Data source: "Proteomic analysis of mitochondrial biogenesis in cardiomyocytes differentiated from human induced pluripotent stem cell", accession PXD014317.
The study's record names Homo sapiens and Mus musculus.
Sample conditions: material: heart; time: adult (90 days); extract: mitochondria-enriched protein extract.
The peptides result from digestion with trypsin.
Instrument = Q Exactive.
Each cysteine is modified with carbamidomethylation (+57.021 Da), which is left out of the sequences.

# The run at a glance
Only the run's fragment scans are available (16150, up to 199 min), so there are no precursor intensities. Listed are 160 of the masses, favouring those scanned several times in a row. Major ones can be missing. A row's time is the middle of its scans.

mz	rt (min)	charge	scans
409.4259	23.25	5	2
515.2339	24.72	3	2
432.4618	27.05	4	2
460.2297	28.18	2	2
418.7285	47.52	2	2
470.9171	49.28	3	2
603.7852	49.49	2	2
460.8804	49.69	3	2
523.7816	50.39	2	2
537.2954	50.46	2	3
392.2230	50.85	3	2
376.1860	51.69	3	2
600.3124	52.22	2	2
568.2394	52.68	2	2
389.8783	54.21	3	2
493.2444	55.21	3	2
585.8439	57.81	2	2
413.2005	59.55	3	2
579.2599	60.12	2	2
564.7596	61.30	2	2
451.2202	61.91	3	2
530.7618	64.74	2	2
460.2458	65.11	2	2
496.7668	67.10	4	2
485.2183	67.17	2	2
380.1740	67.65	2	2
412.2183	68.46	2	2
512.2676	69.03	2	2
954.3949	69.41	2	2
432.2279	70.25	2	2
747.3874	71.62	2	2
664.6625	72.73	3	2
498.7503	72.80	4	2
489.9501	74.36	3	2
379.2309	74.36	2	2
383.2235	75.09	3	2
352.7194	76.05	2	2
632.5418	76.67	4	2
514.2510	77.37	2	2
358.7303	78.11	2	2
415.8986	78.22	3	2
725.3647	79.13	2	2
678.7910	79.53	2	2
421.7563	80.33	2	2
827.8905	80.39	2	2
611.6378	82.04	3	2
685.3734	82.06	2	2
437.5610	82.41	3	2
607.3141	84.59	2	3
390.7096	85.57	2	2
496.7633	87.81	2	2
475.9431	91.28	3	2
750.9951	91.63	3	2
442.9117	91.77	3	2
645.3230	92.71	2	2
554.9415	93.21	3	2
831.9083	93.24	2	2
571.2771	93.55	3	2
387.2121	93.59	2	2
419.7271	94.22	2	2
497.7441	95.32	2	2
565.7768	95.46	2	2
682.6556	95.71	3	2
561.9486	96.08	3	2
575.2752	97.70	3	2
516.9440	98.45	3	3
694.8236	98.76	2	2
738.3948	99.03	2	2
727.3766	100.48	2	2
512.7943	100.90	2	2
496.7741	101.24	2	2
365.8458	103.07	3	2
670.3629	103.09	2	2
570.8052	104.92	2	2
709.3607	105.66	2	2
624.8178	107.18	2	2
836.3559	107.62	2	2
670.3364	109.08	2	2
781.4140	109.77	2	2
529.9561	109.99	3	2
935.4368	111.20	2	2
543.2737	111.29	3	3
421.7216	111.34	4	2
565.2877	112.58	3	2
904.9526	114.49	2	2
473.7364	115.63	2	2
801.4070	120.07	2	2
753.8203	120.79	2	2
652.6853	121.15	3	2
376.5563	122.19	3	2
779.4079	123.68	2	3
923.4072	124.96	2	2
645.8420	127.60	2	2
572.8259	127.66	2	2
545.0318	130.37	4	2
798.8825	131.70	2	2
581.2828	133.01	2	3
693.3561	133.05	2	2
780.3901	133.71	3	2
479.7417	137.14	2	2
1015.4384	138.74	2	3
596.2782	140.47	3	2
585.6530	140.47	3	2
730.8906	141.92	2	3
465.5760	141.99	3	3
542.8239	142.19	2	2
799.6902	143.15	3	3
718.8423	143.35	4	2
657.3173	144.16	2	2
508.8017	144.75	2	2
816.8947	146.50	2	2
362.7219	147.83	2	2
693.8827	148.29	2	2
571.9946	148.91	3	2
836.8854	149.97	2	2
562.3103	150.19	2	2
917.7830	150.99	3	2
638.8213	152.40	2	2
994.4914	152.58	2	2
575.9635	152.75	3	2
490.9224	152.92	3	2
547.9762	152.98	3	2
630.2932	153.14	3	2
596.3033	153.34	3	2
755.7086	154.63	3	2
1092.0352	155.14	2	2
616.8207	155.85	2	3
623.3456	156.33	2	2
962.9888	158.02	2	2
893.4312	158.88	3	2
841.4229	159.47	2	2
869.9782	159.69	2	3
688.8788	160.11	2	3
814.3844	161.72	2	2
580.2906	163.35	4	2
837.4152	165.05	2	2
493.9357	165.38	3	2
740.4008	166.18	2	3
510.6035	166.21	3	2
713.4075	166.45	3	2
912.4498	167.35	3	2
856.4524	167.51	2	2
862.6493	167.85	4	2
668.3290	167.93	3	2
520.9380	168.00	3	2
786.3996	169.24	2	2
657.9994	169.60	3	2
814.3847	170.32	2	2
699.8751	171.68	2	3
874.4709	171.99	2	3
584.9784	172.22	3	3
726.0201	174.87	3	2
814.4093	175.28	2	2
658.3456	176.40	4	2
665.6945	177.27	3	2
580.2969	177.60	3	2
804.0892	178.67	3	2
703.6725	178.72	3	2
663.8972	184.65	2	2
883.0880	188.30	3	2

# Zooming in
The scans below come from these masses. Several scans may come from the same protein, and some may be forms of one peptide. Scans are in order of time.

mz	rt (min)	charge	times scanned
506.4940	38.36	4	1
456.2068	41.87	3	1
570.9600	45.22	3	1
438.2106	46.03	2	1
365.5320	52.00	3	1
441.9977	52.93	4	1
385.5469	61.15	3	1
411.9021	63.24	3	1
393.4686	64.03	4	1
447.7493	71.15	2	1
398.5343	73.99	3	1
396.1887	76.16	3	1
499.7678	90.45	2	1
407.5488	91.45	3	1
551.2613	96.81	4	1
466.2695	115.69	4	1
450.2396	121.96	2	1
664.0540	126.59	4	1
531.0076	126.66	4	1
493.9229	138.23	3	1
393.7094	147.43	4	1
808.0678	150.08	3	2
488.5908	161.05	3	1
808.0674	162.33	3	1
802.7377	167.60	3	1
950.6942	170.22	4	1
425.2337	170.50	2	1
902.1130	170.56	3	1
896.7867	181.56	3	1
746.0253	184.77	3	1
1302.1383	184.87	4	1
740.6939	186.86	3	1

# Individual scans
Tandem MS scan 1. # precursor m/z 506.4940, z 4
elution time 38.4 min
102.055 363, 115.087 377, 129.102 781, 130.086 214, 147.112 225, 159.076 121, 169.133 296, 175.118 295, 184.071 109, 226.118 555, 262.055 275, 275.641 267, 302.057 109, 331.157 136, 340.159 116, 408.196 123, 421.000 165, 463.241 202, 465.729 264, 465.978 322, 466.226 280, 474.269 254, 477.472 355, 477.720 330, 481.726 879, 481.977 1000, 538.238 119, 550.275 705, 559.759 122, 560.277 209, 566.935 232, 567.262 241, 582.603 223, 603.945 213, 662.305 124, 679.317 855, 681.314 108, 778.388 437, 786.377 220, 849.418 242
Proposed peptides:
  VPQSTKAEM(+15.99)DAAVESCKR (very likely)
From: Methylmalonate-semialdehyde/malonate-semialdehyde dehydrogenase [acylating], mitochondrial (Aldh6a1, Q9EQ20)
Matched peaks: {"y1": 175.118, "y3": 463.241, "y4": 550.275, "y4^2+": 275.641, "y5": 679.317, "y5^2+": 340.159, "y6": 778.388, "y7": 849.418, "y15^3+": 566.935, "y17^4+": 481.726, "y5-NH3": 662.305, "y5-H2O^2+": 331.157, "a2": 169.133, "imm E": 102.055, "y17^4+ M+1": 481.977}

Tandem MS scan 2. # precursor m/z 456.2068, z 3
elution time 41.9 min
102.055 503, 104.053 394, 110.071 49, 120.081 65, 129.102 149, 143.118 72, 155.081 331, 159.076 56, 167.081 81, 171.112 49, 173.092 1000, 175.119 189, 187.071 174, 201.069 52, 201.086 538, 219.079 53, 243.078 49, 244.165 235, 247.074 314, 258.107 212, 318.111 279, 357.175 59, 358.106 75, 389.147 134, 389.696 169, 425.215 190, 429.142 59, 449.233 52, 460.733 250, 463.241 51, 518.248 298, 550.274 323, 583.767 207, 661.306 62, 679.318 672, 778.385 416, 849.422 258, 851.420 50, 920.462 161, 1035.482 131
Compared with scan 1, the neutral mass is about 656.35 Da lighter. Recurring here: scan 1's y1, y3, y4, y5, y6 and y7.
Proposed peptides:
  AEMDAAVESCKR (near certain)
From: Methylmalonate-semialdehyde/malonate-semialdehyde dehydrogenase [acylating], mitochondrial (Aldh6a1, Q9EQ20)
Matched peaks: {"y1": 175.119, "y3": 463.241, "y4": 550.274, "y5": 679.318, "y6": 778.385, "y6^2+": 389.696, "y7": 849.422, "y7^2+": 425.215, "y8": 920.462, "y8^2+": 460.733, "y9": 1035.482, "y9^2+": 518.248, "y10^2+": 583.767, "b2": 201.086, "y5-H2O": 661.306, "b4-H2O": 429.142, "a2": 173.092, "internal AV-CO": 143.118, "internal DA-CO": 159.076, "internal AV": 171.112, "internal DA": 187.071, "internal MD-CO": 219.079, "internal MD": 247.074, "internal DAA": 258.107, "internal MDA": 318.111, "internal DAAV": 357.175, "internal MDAA": 389.147, "imm E": 102.055, "imm M": 104.053}

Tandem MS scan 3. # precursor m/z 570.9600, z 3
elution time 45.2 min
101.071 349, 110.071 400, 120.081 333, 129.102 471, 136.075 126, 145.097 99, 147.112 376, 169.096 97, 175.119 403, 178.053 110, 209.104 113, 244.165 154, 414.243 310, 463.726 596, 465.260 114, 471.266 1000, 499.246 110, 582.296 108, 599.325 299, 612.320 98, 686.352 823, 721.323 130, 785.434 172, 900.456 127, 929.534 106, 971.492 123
Proposed peptides:
  GKHAAFQADVSQGPAAR (near certain)
From: (3R)-3-hydroxyacyl-CoA dehydrogenase (Hsd17b8, P50171)
Matched peaks: {"y1": 175.119, "y4": 414.243, "y5": 471.266, "y6": 599.325, "y7": 686.352, "y8": 785.434, "y9": 900.456, "y10": 971.492, "b5": 465.260, "b6": 612.320, "b9^2+": 463.726, "y6-NH3": 582.296, "b2-NH3": 169.096, "internal HA": 209.104, "imm Q": 101.071, "imm H": 110.071, "imm F": 120.081}

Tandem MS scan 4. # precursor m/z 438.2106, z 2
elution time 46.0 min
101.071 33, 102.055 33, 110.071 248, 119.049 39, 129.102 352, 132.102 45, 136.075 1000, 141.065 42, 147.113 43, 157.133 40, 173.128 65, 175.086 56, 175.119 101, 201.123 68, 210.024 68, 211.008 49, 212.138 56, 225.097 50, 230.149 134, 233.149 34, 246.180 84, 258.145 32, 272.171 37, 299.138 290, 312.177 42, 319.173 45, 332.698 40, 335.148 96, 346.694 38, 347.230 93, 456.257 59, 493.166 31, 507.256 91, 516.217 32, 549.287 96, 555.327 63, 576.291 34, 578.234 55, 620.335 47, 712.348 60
Proposed peptides:
  YYSDTKV (very likely)
From: Electron transfer flavoprotein regulatory factor 1 (Etfrf1, Q91V16)
Matched peaks: {"y2": 246.180, "y3": 347.230, "y5": 549.287, "y6": 712.348, "a2": 299.138, "internal TK-H2O": 212.138, "internal TK": 230.149, "imm Y": 136.075}

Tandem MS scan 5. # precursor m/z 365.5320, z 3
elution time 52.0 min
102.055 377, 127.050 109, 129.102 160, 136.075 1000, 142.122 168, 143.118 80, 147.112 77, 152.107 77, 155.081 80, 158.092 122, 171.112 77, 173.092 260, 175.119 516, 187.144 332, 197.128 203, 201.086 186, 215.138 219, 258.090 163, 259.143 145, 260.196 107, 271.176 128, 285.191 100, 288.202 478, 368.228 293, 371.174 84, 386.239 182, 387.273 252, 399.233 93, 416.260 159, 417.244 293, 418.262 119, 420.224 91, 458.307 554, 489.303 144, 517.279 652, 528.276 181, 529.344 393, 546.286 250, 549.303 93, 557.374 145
Proposed peptides:
  KGVTYEELR (near certain)
From: OCIA domain-containing protein 1 (Ociad1, Q9CRD0)
Matched peaks: {"y1": 175.119, "y2": 288.202, "y3": 417.244, "y4": 546.286, "b3": 285.191, "b4": 386.239, "b5": 549.303, "y1-NH3": 158.092, "y2-NH3": 271.176, "y3-H2O": 399.233, "y4-H2O": 528.276, "b4-H2O": 368.228, "imm E": 102.055, "imm Y": 136.075}

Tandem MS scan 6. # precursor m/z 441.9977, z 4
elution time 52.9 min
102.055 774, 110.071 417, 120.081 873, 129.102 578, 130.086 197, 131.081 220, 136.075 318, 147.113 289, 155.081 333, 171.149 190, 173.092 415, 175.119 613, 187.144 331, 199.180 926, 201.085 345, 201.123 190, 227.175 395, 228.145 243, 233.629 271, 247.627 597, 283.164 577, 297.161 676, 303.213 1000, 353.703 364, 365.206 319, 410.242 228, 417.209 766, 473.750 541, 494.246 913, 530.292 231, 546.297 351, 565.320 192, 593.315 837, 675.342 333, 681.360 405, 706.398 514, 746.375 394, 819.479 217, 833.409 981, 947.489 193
Proposed peptides:
  ARHEVLLISAEQDKR (near certain)
From: Vigilin (Hdlbp, Q8VDJ3)
Matched peaks: {"y1": 175.119, "y2": 303.213, "y4": 546.297, "y5": 675.342, "y6": 746.375, "y7": 833.409, "y7^2+": 417.209, "y8^2+": 473.750, "y9^2+": 530.292, "y14^3+": 565.320, "b2": 228.145, "b3": 365.206, "b4": 494.246, "b4^2+": 247.627, "b5": 593.315, "b5^2+": 297.161, "b6": 706.398, "b6^2+": 353.703, "b7": 819.479, "b7^2+": 410.242, "internal AE-CO": 173.092, "internal LL-CO": 199.180, "internal AE": 201.085, "internal IS": 201.123, "internal LL": 227.175, "imm E": 102.055, "imm H": 110.071}

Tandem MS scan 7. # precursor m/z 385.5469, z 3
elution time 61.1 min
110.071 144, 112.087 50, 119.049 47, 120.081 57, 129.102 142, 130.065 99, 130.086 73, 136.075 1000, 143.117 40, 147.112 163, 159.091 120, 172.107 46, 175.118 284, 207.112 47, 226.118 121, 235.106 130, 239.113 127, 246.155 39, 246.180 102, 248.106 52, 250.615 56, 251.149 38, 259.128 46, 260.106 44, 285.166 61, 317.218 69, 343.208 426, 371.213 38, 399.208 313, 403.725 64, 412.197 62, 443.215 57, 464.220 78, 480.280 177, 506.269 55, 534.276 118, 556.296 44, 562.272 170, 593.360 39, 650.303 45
Proposed peptides:
  RQNYLYAVK (near certain)
From: NADH dehydrogenase [ubiquinone] 1 subunit C2 (Ndufc2, Q9CQ54)
Matched peaks: {"y1": 147.112, "y2": 246.180, "y3": 317.218, "y4": 480.280, "y5": 593.360, "b2": 285.166, "b3": 399.208, "b4": 562.272, "y1-H2O": 129.102, "y1-NH3": 130.086, "a3": 371.213, "a4": 534.276, "internal YA-CO": 207.112, "internal YA": 235.106, "imm R-NH3": 112.087, "imm Y": 136.075}
Apparently also in the isolation window: THPQWYPAR, charge 3, m/z 385.86; its peaks: y1 175.118, b2 239.113, y2 246.155, y3 343.208, b4 464.220, y4 506.269, b5 650.303

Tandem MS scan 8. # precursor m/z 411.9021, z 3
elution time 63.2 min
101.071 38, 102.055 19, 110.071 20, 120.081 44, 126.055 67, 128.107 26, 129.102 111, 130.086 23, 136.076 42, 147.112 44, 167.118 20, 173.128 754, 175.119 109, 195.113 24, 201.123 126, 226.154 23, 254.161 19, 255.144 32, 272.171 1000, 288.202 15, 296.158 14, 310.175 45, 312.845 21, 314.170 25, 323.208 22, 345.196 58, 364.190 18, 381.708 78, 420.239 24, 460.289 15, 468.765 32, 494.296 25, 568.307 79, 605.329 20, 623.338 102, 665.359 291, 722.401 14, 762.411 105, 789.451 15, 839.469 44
Proposed peptides:
  SLPPPKLNDPR (near certain)
From: NADH dehydrogenase [ubiquinone] 1 subunit C2 (Ndufc2, Q9CQ54)
Matched peaks: {"y1": 175.119, "y2": 272.171, "y7": 839.469, "y7^2+": 420.239, "y8^2+": 468.765, "y8^3+": 312.845, "y9^3+": 345.196, "b2": 201.123, "y2-H2O": 254.161, "y2-NH3": 255.144, "a2": 173.128, "internal PP-CO": 167.118, "internal PP": 195.113, "internal PK": 226.154, "internal PPK": 323.208, "internal PKLND": 568.307, "internal PPKLND": 665.359}

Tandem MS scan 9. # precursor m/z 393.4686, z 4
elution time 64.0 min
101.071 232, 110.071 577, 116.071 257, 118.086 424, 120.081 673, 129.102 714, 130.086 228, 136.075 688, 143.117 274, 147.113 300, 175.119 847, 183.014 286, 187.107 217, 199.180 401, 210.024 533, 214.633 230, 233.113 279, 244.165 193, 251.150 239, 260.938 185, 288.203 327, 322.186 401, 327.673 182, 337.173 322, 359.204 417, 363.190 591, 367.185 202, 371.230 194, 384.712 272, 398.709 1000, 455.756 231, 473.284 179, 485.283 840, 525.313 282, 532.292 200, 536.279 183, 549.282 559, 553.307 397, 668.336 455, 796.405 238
Proposed peptides:
  KLM(+15.99)HQAALLGGM(+15.99)IR (very likely)
From: Thioredoxin reductase 2, mitochondrial (Txnrd2, Q9JLT4)
Matched peaks: {"y1": 175.119, "y2": 288.203, "y5": 549.282, "b5^2+": 327.673, "b6^2+": 363.190, "b7": 796.405, "b7^2+": 398.709, "y5-CH4SO": 485.283, "imm Q": 101.071, "imm H": 110.071}

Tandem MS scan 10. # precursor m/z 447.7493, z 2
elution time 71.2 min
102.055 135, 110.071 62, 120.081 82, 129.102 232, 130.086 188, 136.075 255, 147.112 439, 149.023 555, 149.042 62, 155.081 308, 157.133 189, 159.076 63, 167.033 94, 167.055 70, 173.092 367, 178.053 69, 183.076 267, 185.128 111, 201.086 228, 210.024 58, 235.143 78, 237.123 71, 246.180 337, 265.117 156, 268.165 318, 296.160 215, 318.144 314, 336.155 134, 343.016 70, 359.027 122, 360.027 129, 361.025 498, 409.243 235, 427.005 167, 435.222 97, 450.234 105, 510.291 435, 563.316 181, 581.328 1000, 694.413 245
Proposed peptides:
  EAIATYVK (near certain)
From: Protein SCO1 homolog, mitochondrial (Sco1, Q5SUC9)
Matched peaks: {"y1": 147.112, "y2": 246.180, "y3": 409.243, "y4": 510.291, "y5": 581.328, "y6": 694.413, "b2": 201.086, "y1-H2O": 129.102, "y1-NH3": 130.086, "y5-H2O": 563.316, "b2-H2O": 183.076, "b3-H2O": 296.160, "a1": 102.055, "a2": 173.092, "internal AI-CO": 157.133, "internal AI": 185.128, "internal TY-CO": 237.123, "internal TY": 265.117, "internal ATY-H2O": 318.144, "internal ATY": 336.155, "internal ATYV": 435.222, "imm Y": 136.075}

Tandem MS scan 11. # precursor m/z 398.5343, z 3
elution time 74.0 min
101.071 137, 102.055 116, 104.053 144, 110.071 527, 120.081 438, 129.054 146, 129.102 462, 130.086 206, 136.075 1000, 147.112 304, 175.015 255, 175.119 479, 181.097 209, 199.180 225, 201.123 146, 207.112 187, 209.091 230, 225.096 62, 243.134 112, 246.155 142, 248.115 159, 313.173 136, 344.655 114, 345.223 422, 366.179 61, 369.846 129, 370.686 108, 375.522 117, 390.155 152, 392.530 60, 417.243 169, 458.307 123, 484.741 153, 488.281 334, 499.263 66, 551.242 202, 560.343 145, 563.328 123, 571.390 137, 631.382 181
Proposed peptides:
  QPDLDHALER (near certain)
From: Ribosome-releasing factor 2, mitochondrial (Gfm2, Q8R2Q4)
Matched peaks: {"y1": 175.119, "y3": 417.243, "y4": 488.281, "y5^2+": 313.173, "y6^2+": 370.686, "y8^2+": 484.741, "b2-NH3": 209.091, "b5-H2O": 551.242, "b6-H2O^2+": 344.655, "a1": 101.071, "precursor-H2O^3+": 392.530, "imm E": 102.055, "imm H": 110.071}

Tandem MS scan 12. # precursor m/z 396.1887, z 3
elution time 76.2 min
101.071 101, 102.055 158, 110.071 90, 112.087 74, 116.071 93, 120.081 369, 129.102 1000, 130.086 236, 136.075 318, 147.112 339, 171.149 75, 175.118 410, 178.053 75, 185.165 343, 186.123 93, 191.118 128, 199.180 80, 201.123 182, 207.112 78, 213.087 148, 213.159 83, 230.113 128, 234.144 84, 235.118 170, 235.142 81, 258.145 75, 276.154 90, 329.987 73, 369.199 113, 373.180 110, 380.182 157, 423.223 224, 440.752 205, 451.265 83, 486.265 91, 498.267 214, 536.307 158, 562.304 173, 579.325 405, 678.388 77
Proposed peptides:
  (-17.03)-QTEEQVNDLK (toss-up)
  RFPGYDSESK picked at isotope +1 (long shot)
From: Nucleoprotein TPR (TPR, P12270, Homo sapiens), if the peptide is right
Matched peaks (top candidate): {"y1": 147.112, "y7^2+": 423.223, "b2": 213.087, "y1-H2O": 129.102, "y1-NH3": 130.086, "imm Q": 101.071, "imm E": 102.055}

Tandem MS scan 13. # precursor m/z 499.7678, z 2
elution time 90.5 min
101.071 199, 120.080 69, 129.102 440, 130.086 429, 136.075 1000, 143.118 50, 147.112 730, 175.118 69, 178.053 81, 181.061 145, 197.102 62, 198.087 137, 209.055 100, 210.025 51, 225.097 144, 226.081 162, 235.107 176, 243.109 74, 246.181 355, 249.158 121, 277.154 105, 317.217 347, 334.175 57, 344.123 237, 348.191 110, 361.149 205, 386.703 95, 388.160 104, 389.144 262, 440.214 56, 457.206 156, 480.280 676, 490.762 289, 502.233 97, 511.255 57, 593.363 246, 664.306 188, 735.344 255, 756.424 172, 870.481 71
Against scan 7, the neutral mass is about 156.10 Da lighter. Shared peaks include scan 7's y1, y2, y3, y4 and y5. Moved by the same mass: scan 7's b3 to 243.109 (b2 here).
Proposed peptides:
  QNYLYAVK (near certain)
From: NADH dehydrogenase [ubiquinone] 1 subunit C2 (Ndufc2, Q9CQ54)
Matched peaks: {"y1": 147.112, "y2": 246.181, "y3": 317.217, "y4": 480.280, "y5": 593.363, "y6": 756.424, "b2": 243.109, "y1-H2O": 129.102, "y1-NH3": 130.086, "b2-H2O": 225.097, "b2-NH3": 226.081, "b3-H2O": 388.160, "b3-NH3": 389.144, "b4-NH3": 502.233, "b5-H2O": 664.306, "b6-H2O": 735.344, "a1": 101.071, "precursor-H2O^2+": 490.762, "internal YA": 235.107, "internal YL-CO": 249.158, "internal YL": 277.154, "internal YAV": 334.175, "internal LYA": 348.191, "internal YLY": 440.214, "internal YLYA": 511.255, "imm Y": 136.075}

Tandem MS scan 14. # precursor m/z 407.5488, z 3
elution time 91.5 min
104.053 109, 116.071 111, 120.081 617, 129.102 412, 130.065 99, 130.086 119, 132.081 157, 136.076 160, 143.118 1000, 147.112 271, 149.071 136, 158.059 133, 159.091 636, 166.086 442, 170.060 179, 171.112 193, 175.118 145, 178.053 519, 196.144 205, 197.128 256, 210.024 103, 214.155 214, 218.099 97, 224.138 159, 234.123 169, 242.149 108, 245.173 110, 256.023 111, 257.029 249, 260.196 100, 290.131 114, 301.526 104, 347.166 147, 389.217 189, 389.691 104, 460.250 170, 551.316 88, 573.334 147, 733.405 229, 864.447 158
Proposed peptides:
  AVWMEDTKLK (near certain)
From: Acyl-coenzyme A thioesterase 9, mitochondrial (Acot9, Q9R0X4) (or a close relative)
Matched peaks: {"y1": 147.112, "y2": 260.196, "y4^2+": 245.173, "y6": 733.405, "y7": 864.447, "b2": 171.112, "y1-H2O": 129.102, "y1-NH3": 130.086, "a2": 143.118, "imm M": 104.053, "imm W": 159.091}

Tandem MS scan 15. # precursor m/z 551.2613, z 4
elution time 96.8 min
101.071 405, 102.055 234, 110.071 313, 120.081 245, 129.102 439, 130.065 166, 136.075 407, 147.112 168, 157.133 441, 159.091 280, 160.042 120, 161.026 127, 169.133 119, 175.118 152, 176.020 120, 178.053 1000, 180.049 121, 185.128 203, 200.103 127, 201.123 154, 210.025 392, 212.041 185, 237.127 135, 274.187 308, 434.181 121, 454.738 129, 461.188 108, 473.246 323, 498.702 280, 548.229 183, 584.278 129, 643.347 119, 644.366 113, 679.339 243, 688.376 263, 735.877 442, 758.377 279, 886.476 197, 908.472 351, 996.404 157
Proposed peptides:
  DAHHYGWEVAQPVQHNWK (very likely)
From: Thioredoxin reductase 2, mitochondrial (Txnrd2, Q9JLT4)
Matched peaks: {"y1": 147.112, "y7": 908.472, "y7^2+": 454.738, "b4": 461.188, "b7^2+": 434.181, "b8": 996.404, "b8^2+": 498.702, "b9^2+": 548.229, "y1-H2O": 129.102, "imm Q": 101.071, "imm E": 102.055, "imm H": 110.071, "imm Y": 136.075, "imm W": 159.091}

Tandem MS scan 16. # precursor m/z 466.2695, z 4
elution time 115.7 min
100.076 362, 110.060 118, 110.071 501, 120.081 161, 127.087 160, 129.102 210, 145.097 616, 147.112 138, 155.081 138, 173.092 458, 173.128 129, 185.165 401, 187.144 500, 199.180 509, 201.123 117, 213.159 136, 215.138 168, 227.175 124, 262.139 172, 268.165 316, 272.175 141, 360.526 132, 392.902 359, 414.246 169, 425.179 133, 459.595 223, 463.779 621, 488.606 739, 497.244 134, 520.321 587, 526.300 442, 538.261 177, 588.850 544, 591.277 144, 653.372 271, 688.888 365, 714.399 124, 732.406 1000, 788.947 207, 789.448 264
Proposed peptides:
  ATLLSAEHIVIATGGRPR (near certain)
From: Thioredoxin reductase 2, mitochondrial (Txnrd2, Q9JLT4)
Matched peaks: {"y7": 714.399, "y8^2+": 414.246, "y9^2+": 463.779, "y10^2+": 520.321, "y11^2+": 588.850, "y11^3+": 392.902, "y12^2+": 653.372, "y13^2+": 688.888, "y13^3+": 459.595, "y14^2+": 732.406, "y14^3+": 488.606, "y15^2+": 788.947, "y15^3+": 526.300, "b2": 173.092, "b2-H2O": 155.081, "b3-H2O": 268.165, "a2": 145.097, "internal LS-CO": 173.128, "internal IV-CO": 185.165, "internal TL-CO": 187.144, "internal LL-CO": 199.180, "internal LS": 201.123, "internal IV": 213.159, "internal TL": 215.138, "internal LL": 227.175, "internal SAEH": 425.179, "imm H": 110.071, "y15^2+ M+1": 789.448}

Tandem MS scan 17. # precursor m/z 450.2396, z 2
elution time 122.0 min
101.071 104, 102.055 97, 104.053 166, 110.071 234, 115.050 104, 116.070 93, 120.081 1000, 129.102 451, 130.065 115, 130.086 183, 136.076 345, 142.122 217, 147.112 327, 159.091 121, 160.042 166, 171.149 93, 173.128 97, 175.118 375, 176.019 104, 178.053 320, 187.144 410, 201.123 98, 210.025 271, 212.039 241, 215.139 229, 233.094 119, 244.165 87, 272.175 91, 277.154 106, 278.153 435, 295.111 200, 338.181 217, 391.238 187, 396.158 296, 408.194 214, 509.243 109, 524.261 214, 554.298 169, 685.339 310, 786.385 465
Proposed peptides:
  ITMYLMK (near certain)
From: Sulfide:quinone oxidoreductase, mitochondrial (Sqor, Q9R112)
Matched peaks: {"y1": 147.112, "y2": 278.153, "y3": 391.238, "y4": 554.298, "y5": 685.339, "y6": 786.385, "b2": 215.139, "b4": 509.243, "y1-H2O": 129.102, "y1-NH3": 130.086, "a2": 187.144, "internal TMY": 396.158, "internal MYL": 408.194, "imm M": 104.053, "imm Y": 136.076}

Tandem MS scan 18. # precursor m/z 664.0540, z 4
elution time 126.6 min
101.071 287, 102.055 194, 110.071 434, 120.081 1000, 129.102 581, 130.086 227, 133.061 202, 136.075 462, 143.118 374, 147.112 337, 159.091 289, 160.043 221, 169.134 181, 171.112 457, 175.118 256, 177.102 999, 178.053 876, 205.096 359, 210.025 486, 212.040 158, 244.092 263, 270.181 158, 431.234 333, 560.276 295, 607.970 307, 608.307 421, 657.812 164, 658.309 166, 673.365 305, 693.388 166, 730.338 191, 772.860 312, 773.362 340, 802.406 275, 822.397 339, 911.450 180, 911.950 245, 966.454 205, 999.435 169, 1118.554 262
Proposed peptides:
  GFDQQM(+15.99)SSLVTEHMESHGTQFLK (very likely)
From: Thioredoxin reductase 2, mitochondrial (Txnrd2, Q9JLT4)
Matched peaks: {"y1": 147.112, "y6": 693.388, "y11^2+": 657.812, "y13^2+": 772.860, "y14^2+": 822.397, "b2": 205.096, "y1-H2O": 129.102, "y1-NH3": 130.086, "a2": 177.102, "imm Q": 101.071, "imm E": 102.055, "imm H": 110.071, "imm F": 120.081, "y11^2+ M+1": 658.309, "y13^2+ M+1": 773.362}

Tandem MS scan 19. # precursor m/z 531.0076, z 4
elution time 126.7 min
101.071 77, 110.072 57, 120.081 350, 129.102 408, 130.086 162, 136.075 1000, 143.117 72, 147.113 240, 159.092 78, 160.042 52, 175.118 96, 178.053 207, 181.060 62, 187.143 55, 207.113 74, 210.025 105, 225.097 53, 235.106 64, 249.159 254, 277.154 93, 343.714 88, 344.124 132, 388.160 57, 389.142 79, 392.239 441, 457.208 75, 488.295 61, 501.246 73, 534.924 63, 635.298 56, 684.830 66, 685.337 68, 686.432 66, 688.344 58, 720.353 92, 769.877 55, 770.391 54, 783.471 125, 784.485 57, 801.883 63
Proposed peptides:
  QNYLYAVKDHDM(+15.99)FGYIK (very likely)
From: NADH dehydrogenase [ubiquinone] 1 subunit C2 (Ndufc2, Q9CQ54)
Matched peaks: {"y1": 147.113, "y10^2+": 635.298, "y11^2+": 684.830, "y12^2+": 720.353, "y13^2+": 801.883, "y13^3+": 534.924, "y1-H2O": 129.102, "y1-NH3": 130.086, "b2-H2O": 225.097, "b3-H2O": 388.160, "b3-NH3": 389.142, "b4-H2O": 501.246, "a1": 101.071, "internal YA-CO": 207.113, "internal YA": 235.106, "internal YL-CO": 249.159, "internal YL": 277.154, "imm H": 110.072, "imm F": 120.081, "imm Y": 136.075, "y11^2+ M+1": 685.337}

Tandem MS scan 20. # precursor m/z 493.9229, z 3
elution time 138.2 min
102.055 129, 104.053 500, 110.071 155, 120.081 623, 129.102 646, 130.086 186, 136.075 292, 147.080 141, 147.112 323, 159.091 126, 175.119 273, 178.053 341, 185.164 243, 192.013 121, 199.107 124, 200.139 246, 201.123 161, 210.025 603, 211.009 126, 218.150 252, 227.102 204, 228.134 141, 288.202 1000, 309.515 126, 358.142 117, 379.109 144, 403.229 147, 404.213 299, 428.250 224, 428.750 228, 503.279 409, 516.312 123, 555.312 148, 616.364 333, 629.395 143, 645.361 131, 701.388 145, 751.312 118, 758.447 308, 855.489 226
Proposed peptides:
  CM(+15.99)ALSTAILVGEAK (near certain)
From: Methylmalonate-semialdehyde/malonate-semialdehyde dehydrogenase [acylating], mitochondrial (Aldh6a1, Q9EQ20)
Matched peaks: {"y1": 147.112, "y2": 218.150, "y4": 404.213, "y5": 503.279, "y6": 616.364, "b3": 379.109, "b7": 751.312, "y1-H2O": 129.102, "y1-NH3": 130.086, "y2-H2O": 200.139, "y2-NH3": 201.123, "imm E": 102.055, "imm M": 104.053}

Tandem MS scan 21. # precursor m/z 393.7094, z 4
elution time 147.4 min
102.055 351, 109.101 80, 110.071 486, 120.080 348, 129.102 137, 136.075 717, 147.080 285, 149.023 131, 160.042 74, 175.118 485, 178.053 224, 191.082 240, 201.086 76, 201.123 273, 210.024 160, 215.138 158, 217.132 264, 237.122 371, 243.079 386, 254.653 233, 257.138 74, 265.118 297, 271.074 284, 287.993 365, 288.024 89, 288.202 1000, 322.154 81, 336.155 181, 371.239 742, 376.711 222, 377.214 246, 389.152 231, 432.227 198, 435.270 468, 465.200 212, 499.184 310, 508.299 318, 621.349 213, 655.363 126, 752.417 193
Proposed peptides:
  TYAEILEPFHPVR (near certain)
From: NADH dehydrogenase [ubiquinone] 1 subunit C2 (Ndufc2, Q9CQ54)
Matched peaks: {"y1": 175.118, "y3": 371.239, "y4": 508.299, "y4^2+": 254.653, "y5": 655.363, "y6": 752.417, "y6^2+": 376.711, "b2": 265.118, "b3": 336.155, "b4": 465.200, "y7-H2O^2+": 432.227, "a2": 237.122, "internal AE": 201.086, "imm E": 102.055, "imm H": 110.071, "imm F": 120.080, "imm Y": 136.075}

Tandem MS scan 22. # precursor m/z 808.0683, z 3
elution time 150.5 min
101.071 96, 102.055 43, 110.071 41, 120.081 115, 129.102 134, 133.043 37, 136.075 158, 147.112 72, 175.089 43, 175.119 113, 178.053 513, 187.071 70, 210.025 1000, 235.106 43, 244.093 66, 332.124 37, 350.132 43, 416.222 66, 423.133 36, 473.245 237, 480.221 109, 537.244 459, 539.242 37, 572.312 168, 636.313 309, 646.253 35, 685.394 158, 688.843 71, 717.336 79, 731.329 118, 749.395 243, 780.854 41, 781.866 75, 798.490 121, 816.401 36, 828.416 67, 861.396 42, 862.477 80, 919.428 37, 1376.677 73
Proposed peptides:
  AMQDAEVSKSDIGEVILVGGM(+15.99)TR (very likely)
From: Stress-70 protein, mitochondrial (Hspa9, P38647)
Matched peaks: {"y1": 175.119, "y4": 480.221, "y5": 537.244, "y6": 636.313, "y7": 749.395, "y8": 862.477, "b6": 646.253, "b14^2+": 731.329, "b15^2+": 780.854, "y4-CH4SO": 416.222, "y5-CH4SO": 473.245, "y6-CH4SO": 572.312, "y7-CH4SO": 685.394, "a2": 175.089, "imm Q": 101.071, "imm E": 102.055}

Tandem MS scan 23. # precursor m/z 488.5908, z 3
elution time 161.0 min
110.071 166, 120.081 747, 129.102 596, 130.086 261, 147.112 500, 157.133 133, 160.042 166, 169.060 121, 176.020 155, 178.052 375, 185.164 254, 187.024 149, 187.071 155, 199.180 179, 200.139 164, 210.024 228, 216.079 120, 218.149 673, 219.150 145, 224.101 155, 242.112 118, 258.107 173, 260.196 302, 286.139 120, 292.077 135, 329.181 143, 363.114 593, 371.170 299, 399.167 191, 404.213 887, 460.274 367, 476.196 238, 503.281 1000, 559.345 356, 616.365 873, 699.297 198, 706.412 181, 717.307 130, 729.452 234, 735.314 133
Against scan 20, this peptide measures about 16.00 Da lighter. Shared peaks include scan 20's y1, y2, y4, y5 and y6. Shifted by that mass: scan 20's b3 to 363.114, b7 to 735.314.
Proposed peptides:
  CMALSTAILVGEAK (near certain)
From: Methylmalonate-semialdehyde/malonate-semialdehyde dehydrogenase [acylating], mitochondrial (Aldh6a1, Q9EQ20)
Matched peaks: {"y1": 147.112, "y2": 218.149, "y4": 404.213, "y5": 503.281, "y6": 616.365, "y7": 729.452, "b2": 292.077, "b3": 363.114, "b4": 476.196, "b7": 735.314, "y1-H2O": 129.102, "y1-NH3": 130.086, "y2-H2O": 200.139, "y3-H2O": 329.181, "b7-H2O": 717.307, "internal GE-H2O": 169.060, "internal GE": 187.071, "internal GEA": 258.107, "internal VGE": 286.139}

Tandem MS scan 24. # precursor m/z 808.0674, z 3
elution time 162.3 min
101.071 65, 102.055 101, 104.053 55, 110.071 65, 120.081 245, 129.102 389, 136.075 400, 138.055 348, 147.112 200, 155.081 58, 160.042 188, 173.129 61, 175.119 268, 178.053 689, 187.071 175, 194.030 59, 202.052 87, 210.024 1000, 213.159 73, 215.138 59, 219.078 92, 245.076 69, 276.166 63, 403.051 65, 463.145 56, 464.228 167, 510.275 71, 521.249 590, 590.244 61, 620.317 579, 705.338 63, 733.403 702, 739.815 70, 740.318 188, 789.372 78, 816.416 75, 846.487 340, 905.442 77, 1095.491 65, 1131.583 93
Proposed peptides:
  AM(+15.99)QDAEVSKSDIGEVILVGGMTR (very likely)
From: Stress-70 protein, mitochondrial (Hspa9, P38647)
Matched peaks: {"y1": 175.119, "y2": 276.166, "y4": 464.228, "y5": 521.249, "y6": 620.317, "y7": 733.403, "y8": 846.487, "b2": 219.078, "b2-CH4SO": 155.081, "imm Q": 101.071, "imm E": 102.055, "imm M": 104.053}

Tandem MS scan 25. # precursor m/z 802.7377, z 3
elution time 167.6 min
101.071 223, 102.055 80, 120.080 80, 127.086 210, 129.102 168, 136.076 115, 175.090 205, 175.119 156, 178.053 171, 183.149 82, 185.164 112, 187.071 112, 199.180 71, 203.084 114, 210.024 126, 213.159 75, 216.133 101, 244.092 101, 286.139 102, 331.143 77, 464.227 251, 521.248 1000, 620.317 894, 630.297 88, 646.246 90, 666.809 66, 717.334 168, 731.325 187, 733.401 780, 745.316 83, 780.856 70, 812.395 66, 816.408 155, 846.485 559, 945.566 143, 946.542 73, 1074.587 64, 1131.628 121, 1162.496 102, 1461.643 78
Compared with scan 24, the neutral mass is about 15.99 Da lighter. The peaks in common include that scan's y1, y4, y5, y6, y7 and y8. Shifted by that mass: scan 24's b2 to 203.084.
Proposed peptides:
  AMQDAEVSKSDIGEVILVGGMTR (near certain)
From: Stress-70 protein, mitochondrial (Hspa9, P38647)
Matched peaks: {"y1": 175.119, "y4": 464.227, "y5": 521.248, "y6": 620.317, "y7": 733.401, "y8": 846.485, "y9": 945.566, "y10": 1074.587, "y11": 1131.628, "b2": 203.084, "b3": 331.143, "b6": 646.246, "b7": 745.316, "b11": 1162.496, "b13^2+": 666.809, "b14": 1461.643, "b14^2+": 731.325, "b15^2+": 780.856, "a2": 175.090, "internal VI-CO": 185.164, "internal DA": 187.071, "internal VI": 213.159, "internal SK": 216.133, "internal QD": 244.092, "internal DIG": 286.139, "imm Q": 101.071, "imm E": 102.055}

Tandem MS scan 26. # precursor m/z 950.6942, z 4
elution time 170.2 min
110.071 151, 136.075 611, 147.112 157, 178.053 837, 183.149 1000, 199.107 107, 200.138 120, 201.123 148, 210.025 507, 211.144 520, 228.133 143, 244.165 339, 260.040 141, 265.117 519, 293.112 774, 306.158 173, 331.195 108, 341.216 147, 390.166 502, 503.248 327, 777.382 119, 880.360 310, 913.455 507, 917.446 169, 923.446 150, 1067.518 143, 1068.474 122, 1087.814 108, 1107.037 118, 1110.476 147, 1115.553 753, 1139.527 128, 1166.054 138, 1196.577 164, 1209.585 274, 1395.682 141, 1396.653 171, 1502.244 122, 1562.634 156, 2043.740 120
Proposed peptides:
  YEPIPFSASM(+15.99)NESTPTGITDHIAQGPEPNLEESPK (very likely)
From: OCIA domain-containing protein 1 (Ociad1, Q9CRD0)
Matched peaks: {"y1": 147.112, "y2": 244.165, "y3": 331.195, "y8": 913.455, "y11": 1196.577, "y13": 1395.682, "y21^2+": 1115.553, "y22^2+": 1166.054, "y23^2+": 1209.585, "b2": 293.112, "b3": 390.166, "b4": 503.248, "b10": 1139.527, "y21-NH3^2+": 1107.037, "a2": 265.117, "internal PI-CO": 183.149, "internal TP": 199.107, "internal NL-CO": 200.138, "internal PI": 211.144, "internal NL": 228.133, "imm H": 110.071, "imm Y": 136.075}

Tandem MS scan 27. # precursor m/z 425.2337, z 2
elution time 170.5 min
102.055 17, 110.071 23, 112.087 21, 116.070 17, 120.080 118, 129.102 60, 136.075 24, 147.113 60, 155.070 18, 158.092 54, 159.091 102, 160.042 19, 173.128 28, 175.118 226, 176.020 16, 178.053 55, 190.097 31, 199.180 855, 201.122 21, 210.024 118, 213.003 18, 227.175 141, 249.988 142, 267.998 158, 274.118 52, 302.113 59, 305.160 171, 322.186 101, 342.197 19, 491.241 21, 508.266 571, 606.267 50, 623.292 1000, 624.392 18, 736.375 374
Proposed peptides:
  ILGM(+15.99)PFR (toss-up)
From: PRAME family member 11 (PRAMEF11, O60813, Homo sapiens) (or a close relative), if the peptide is right
Matched peaks: {"y1": 175.118, "y2": 322.186, "y5": 623.292, "y6": 736.375, "b2": 227.175, "y1-NH3": 158.092, "y2-NH3": 305.160, "y5-NH3": 606.267, "a2": 199.180, "imm R-NH3": 112.087, "imm F": 120.080}

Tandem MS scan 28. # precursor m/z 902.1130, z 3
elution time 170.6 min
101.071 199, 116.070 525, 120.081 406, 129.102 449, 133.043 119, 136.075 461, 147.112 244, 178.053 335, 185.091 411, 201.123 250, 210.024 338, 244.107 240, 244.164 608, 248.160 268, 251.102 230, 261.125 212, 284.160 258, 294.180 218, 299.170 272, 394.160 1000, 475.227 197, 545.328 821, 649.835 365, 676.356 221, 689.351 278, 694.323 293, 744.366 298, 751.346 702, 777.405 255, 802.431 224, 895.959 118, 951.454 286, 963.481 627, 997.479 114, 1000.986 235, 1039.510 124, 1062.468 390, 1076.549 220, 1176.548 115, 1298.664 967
Proposed peptides:
  GLQVVEHACSVTSLM(+15.99)LGETMPSITK (very likely)
From: Methylmalonate-semialdehyde/malonate-semialdehyde dehydrogenase [acylating], mitochondrial (Aldh6a1, Q9EQ20)
Matched peaks: {"y1": 147.112, "y2": 248.160, "y5": 545.328, "y6": 676.356, "y7": 777.405, "y9": 963.481, "y10": 1076.549, "b3": 299.170, "y1-H2O": 129.102, "y2-NH3^2+": 116.070, "imm Q": 101.071, "imm C(cam)": 133.043}

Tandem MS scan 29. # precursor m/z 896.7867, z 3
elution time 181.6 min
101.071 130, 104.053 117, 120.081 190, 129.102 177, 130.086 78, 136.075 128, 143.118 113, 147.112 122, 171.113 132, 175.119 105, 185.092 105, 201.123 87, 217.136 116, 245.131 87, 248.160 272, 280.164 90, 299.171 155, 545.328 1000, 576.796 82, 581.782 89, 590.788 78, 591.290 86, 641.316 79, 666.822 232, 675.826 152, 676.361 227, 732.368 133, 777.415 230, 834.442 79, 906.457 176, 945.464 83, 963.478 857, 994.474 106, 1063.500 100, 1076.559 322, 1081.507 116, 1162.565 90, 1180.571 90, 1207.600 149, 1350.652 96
Relative to scan 28, this peptide measures about 15.98 Da lighter. Shared peaks include scan 28's b3, y1, y2, y5, y6, y7, y9 and y10.
Proposed peptides:
  GLQVVEHACSVTSLMLGETMPSITK (near certain)
From: Methylmalonate-semialdehyde/malonate-semialdehyde dehydrogenase [acylating], mitochondrial (Aldh6a1, Q9EQ20)
Matched peaks: {"y1": 147.112, "y2": 248.160, "y5": 545.328, "y6": 676.361, "y7": 777.415, "y8": 906.457, "y9": 963.478, "y10": 1076.559, "y11": 1207.600, "b2": 171.113, "b3": 299.171, "b8": 834.442, "b9": 994.474, "b10": 1081.507, "b11": 1180.571, "b11^2+": 590.788, "b12^2+": 641.316, "y1-H2O": 129.102, "y1-NH3": 130.086, "y9-H2O": 945.464, "b10-H2O": 1063.500, "b11-H2O": 1162.565, "b11-H2O^2+": 581.782, "b13-H2O": 1350.652, "b13-H2O^2+": 675.826, "b14-H2O^2+": 732.368, "a2": 143.118, "internal PS": 185.092, "internal VT": 201.123, "internal LM-CO": 217.136, "internal LM": 245.131, "imm Q": 101.071, "imm M": 104.053, "b11^2+ M+1": 591.290}

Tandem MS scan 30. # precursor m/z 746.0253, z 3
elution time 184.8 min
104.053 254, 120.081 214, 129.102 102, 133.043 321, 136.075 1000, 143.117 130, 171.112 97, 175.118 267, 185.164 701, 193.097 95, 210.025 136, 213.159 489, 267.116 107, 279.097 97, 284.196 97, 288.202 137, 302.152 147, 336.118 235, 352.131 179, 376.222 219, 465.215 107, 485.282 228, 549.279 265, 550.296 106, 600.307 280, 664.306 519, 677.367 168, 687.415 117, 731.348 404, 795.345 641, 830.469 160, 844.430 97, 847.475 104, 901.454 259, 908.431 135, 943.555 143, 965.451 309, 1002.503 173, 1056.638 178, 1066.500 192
Proposed peptides:
  LVYMGLLGYCTGLMDNM(+15.99)LR (near certain)
From: NADH dehydrogenase [ubiquinone] 1 subunit C2 (Ndufc2, Q9CQ54)
Matched peaks: {"y1": 175.118, "y2": 288.202, "y4": 549.279, "y5": 664.306, "y6": 795.345, "y7": 908.431, "y8": 965.451, "y9": 1066.500, "b2": 213.159, "b3": 376.222, "b6": 677.367, "b8": 847.475, "y4-CH4SO": 485.282, "y5-CH4SO": 600.307, "y6-CH4SO": 731.348, "y7-CH4SO": 844.430, "y8-CH4SO": 901.454, "y9-CH4SO": 1002.503, "a2": 185.164, "internal GL-CO": 143.117, "internal GL": 171.112, "internal GLL": 284.196, "internal MGL": 302.152, "internal YMG": 352.131, "internal YMGL": 465.215, "imm M": 104.053, "imm C(cam)": 133.043, "imm Y": 136.075}

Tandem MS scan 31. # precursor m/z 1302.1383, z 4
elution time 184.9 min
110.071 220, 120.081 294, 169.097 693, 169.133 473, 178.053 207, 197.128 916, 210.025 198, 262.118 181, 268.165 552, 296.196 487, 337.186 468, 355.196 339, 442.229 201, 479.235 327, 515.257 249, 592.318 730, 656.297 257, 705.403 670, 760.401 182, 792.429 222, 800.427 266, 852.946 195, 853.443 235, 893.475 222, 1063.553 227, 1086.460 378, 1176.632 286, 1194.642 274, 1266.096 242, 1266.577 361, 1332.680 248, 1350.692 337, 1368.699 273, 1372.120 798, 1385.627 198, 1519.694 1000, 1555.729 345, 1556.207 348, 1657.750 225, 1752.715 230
Proposed peptides: no peptide assigned

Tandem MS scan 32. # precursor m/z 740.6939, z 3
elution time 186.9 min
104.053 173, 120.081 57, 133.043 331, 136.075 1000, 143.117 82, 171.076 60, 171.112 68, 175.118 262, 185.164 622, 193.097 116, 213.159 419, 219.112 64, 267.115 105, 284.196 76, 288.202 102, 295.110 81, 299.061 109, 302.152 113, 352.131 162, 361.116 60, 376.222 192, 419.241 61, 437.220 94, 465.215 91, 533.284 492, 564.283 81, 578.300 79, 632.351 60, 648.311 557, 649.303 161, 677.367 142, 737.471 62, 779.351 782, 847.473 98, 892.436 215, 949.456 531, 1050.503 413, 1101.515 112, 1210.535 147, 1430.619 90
Compared with scan 30, this peptide measures about 15.99 Da lighter. Recurring here: scan 30's b2, b3, b6, b8, y1 and y2. Moved by the same mass: that scan's y4 to 533.284, y5 to 648.311, y6 to 779.351, y7 to 892.436, y8 to 949.456.
Proposed peptides:
  LVYMGLLGYCTGLMDNMLR (near certain)
From: NADH dehydrogenase [ubiquinone] 1 subunit C2 (Ndufc2, Q9CQ54)
Matched peaks: {"y1": 175.118, "y2": 288.202, "y3": 419.241, "y4": 533.284, "y5": 648.311, "y6": 779.351, "y7": 892.436, "y8": 949.456, "y9": 1050.503, "y10": 1210.535, "y12": 1430.619, "b2": 213.159, "b3": 376.222, "b5": 564.283, "b6": 677.367, "b8": 847.473, "a2": 185.164, "internal GL-CO": 143.117, "internal GL": 171.112, "internal YM-CO": 267.115, "internal GLL": 284.196, "internal YM": 295.110, "internal MGL": 302.152, "internal YMG": 352.131, "internal MDN": 361.116, "internal YMGL": 465.215, "imm M": 104.053, "imm C(cam)": 133.043, "imm Y": 136.075}

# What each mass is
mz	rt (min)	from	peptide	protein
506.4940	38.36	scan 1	VPQSTKAEM(+15.99)DAAVESCKR	Aldh6a1
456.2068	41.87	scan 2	AEMDAAVESCKR	Aldh6a1
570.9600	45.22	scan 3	GKHAAFQADVSQGPAAR	Hsd17b8
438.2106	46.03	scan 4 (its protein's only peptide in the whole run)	YYSDTKV	Etfrf1 (rests on one peptide)
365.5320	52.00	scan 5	KGVTYEELR	Ociad1
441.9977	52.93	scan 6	ARHEVLLISAEQDKR	Hdlbp
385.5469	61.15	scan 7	RQNYLYAVK	Ndufc2
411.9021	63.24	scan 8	SLPPPKLNDPR	Ndufc2
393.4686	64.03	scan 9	KLM(+15.99)HQAALLGGM(+15.99)IR	Txnrd2
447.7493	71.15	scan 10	EAIATYVK	Sco1
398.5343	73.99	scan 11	QPDLDHALER	Gfm2
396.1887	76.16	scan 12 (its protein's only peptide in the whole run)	(-17.03)-QTEEQVNDLK (uncertain)	TPR, if the peptide is right (rests on one peptide)
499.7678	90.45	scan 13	QNYLYAVK	Ndufc2
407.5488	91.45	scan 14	AVWMEDTKLK	Acot9 (or a close relative)
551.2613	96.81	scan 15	DAHHYGWEVAQPVQHNWK	Txnrd2
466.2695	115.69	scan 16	ATLLSAEHIVIATGGRPR	Txnrd2
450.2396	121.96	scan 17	ITMYLMK	Sqor
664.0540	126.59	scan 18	GFDQQM(+15.99)SSLVTEHMESHGTQFLK	Txnrd2
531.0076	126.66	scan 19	QNYLYAVKDHDM(+15.99)FGYIK	Ndufc2
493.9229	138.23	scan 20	CM(+15.99)ALSTAILVGEAK	Aldh6a1
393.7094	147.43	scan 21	TYAEILEPFHPVR	Ndufc2
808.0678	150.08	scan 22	AMQDAEVSKSDIGEVILVGGM(+15.99)TR	Hspa9
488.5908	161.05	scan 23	CMALSTAILVGEAK	Aldh6a1
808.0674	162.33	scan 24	AM(+15.99)QDAEVSKSDIGEVILVGGMTR	Hspa9
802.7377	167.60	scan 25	AMQDAEVSKSDIGEVILVGGMTR	Hspa9
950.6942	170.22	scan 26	YEPIPFSASM(+15.99)NESTPTGITDHIAQGPEPNLEESPK	Ociad1
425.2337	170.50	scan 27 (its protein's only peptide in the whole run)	ILGM(+15.99)PFR (uncertain)	PRAMEF11 (or a close relative), if the peptide is right (rests on one peptide)
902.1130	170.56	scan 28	GLQVVEHACSVTSLM(+15.99)LGETMPSITK	Aldh6a1
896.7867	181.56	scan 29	GLQVVEHACSVTSLMLGETMPSITK	Aldh6a1
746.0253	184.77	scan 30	LVYMGLLGYCTGLMDNM(+15.99)LR	Ndufc2
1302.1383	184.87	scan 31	unknown	-
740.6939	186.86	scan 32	LVYMGLLGYCTGLMDNMLR	Ndufc2

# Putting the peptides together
- Scans 1, 2, 20, 23, 28 and 29: 4 peptides of Methylmalonate-semialdehyde/malonate-semialdehyde dehydrogenase [acylating], mitochondrial (Aldh6a1, Q9EQ20). These scans cover residues 71-88, 141-165 and 317-330 of its 535 residues.
- Scans 5 and 26: 2 peptides of OCIA domain-containing protein 1 (Ociad1, Q9CRD0). These scans cover residues 161-195 and 197-205 of its 247 residues.
- Scans 7, 8, 13, 19, 21, 30 and 32: 6 peptides of NADH dehydrogenase [ubiquinone] 1 subunit C2 (Ndufc2, Q9CQ54). These scans cover residues 20-49, 78-95 and 108-120 of its 120 residues.
- Scans 9, 15, 16 and 18: 4 peptides of Thioredoxin reductase 2, mitochondrial (Txnrd2, Q9JLT4). These scans cover residues 95-126, 176-193 and 255-277 of its 524 residues.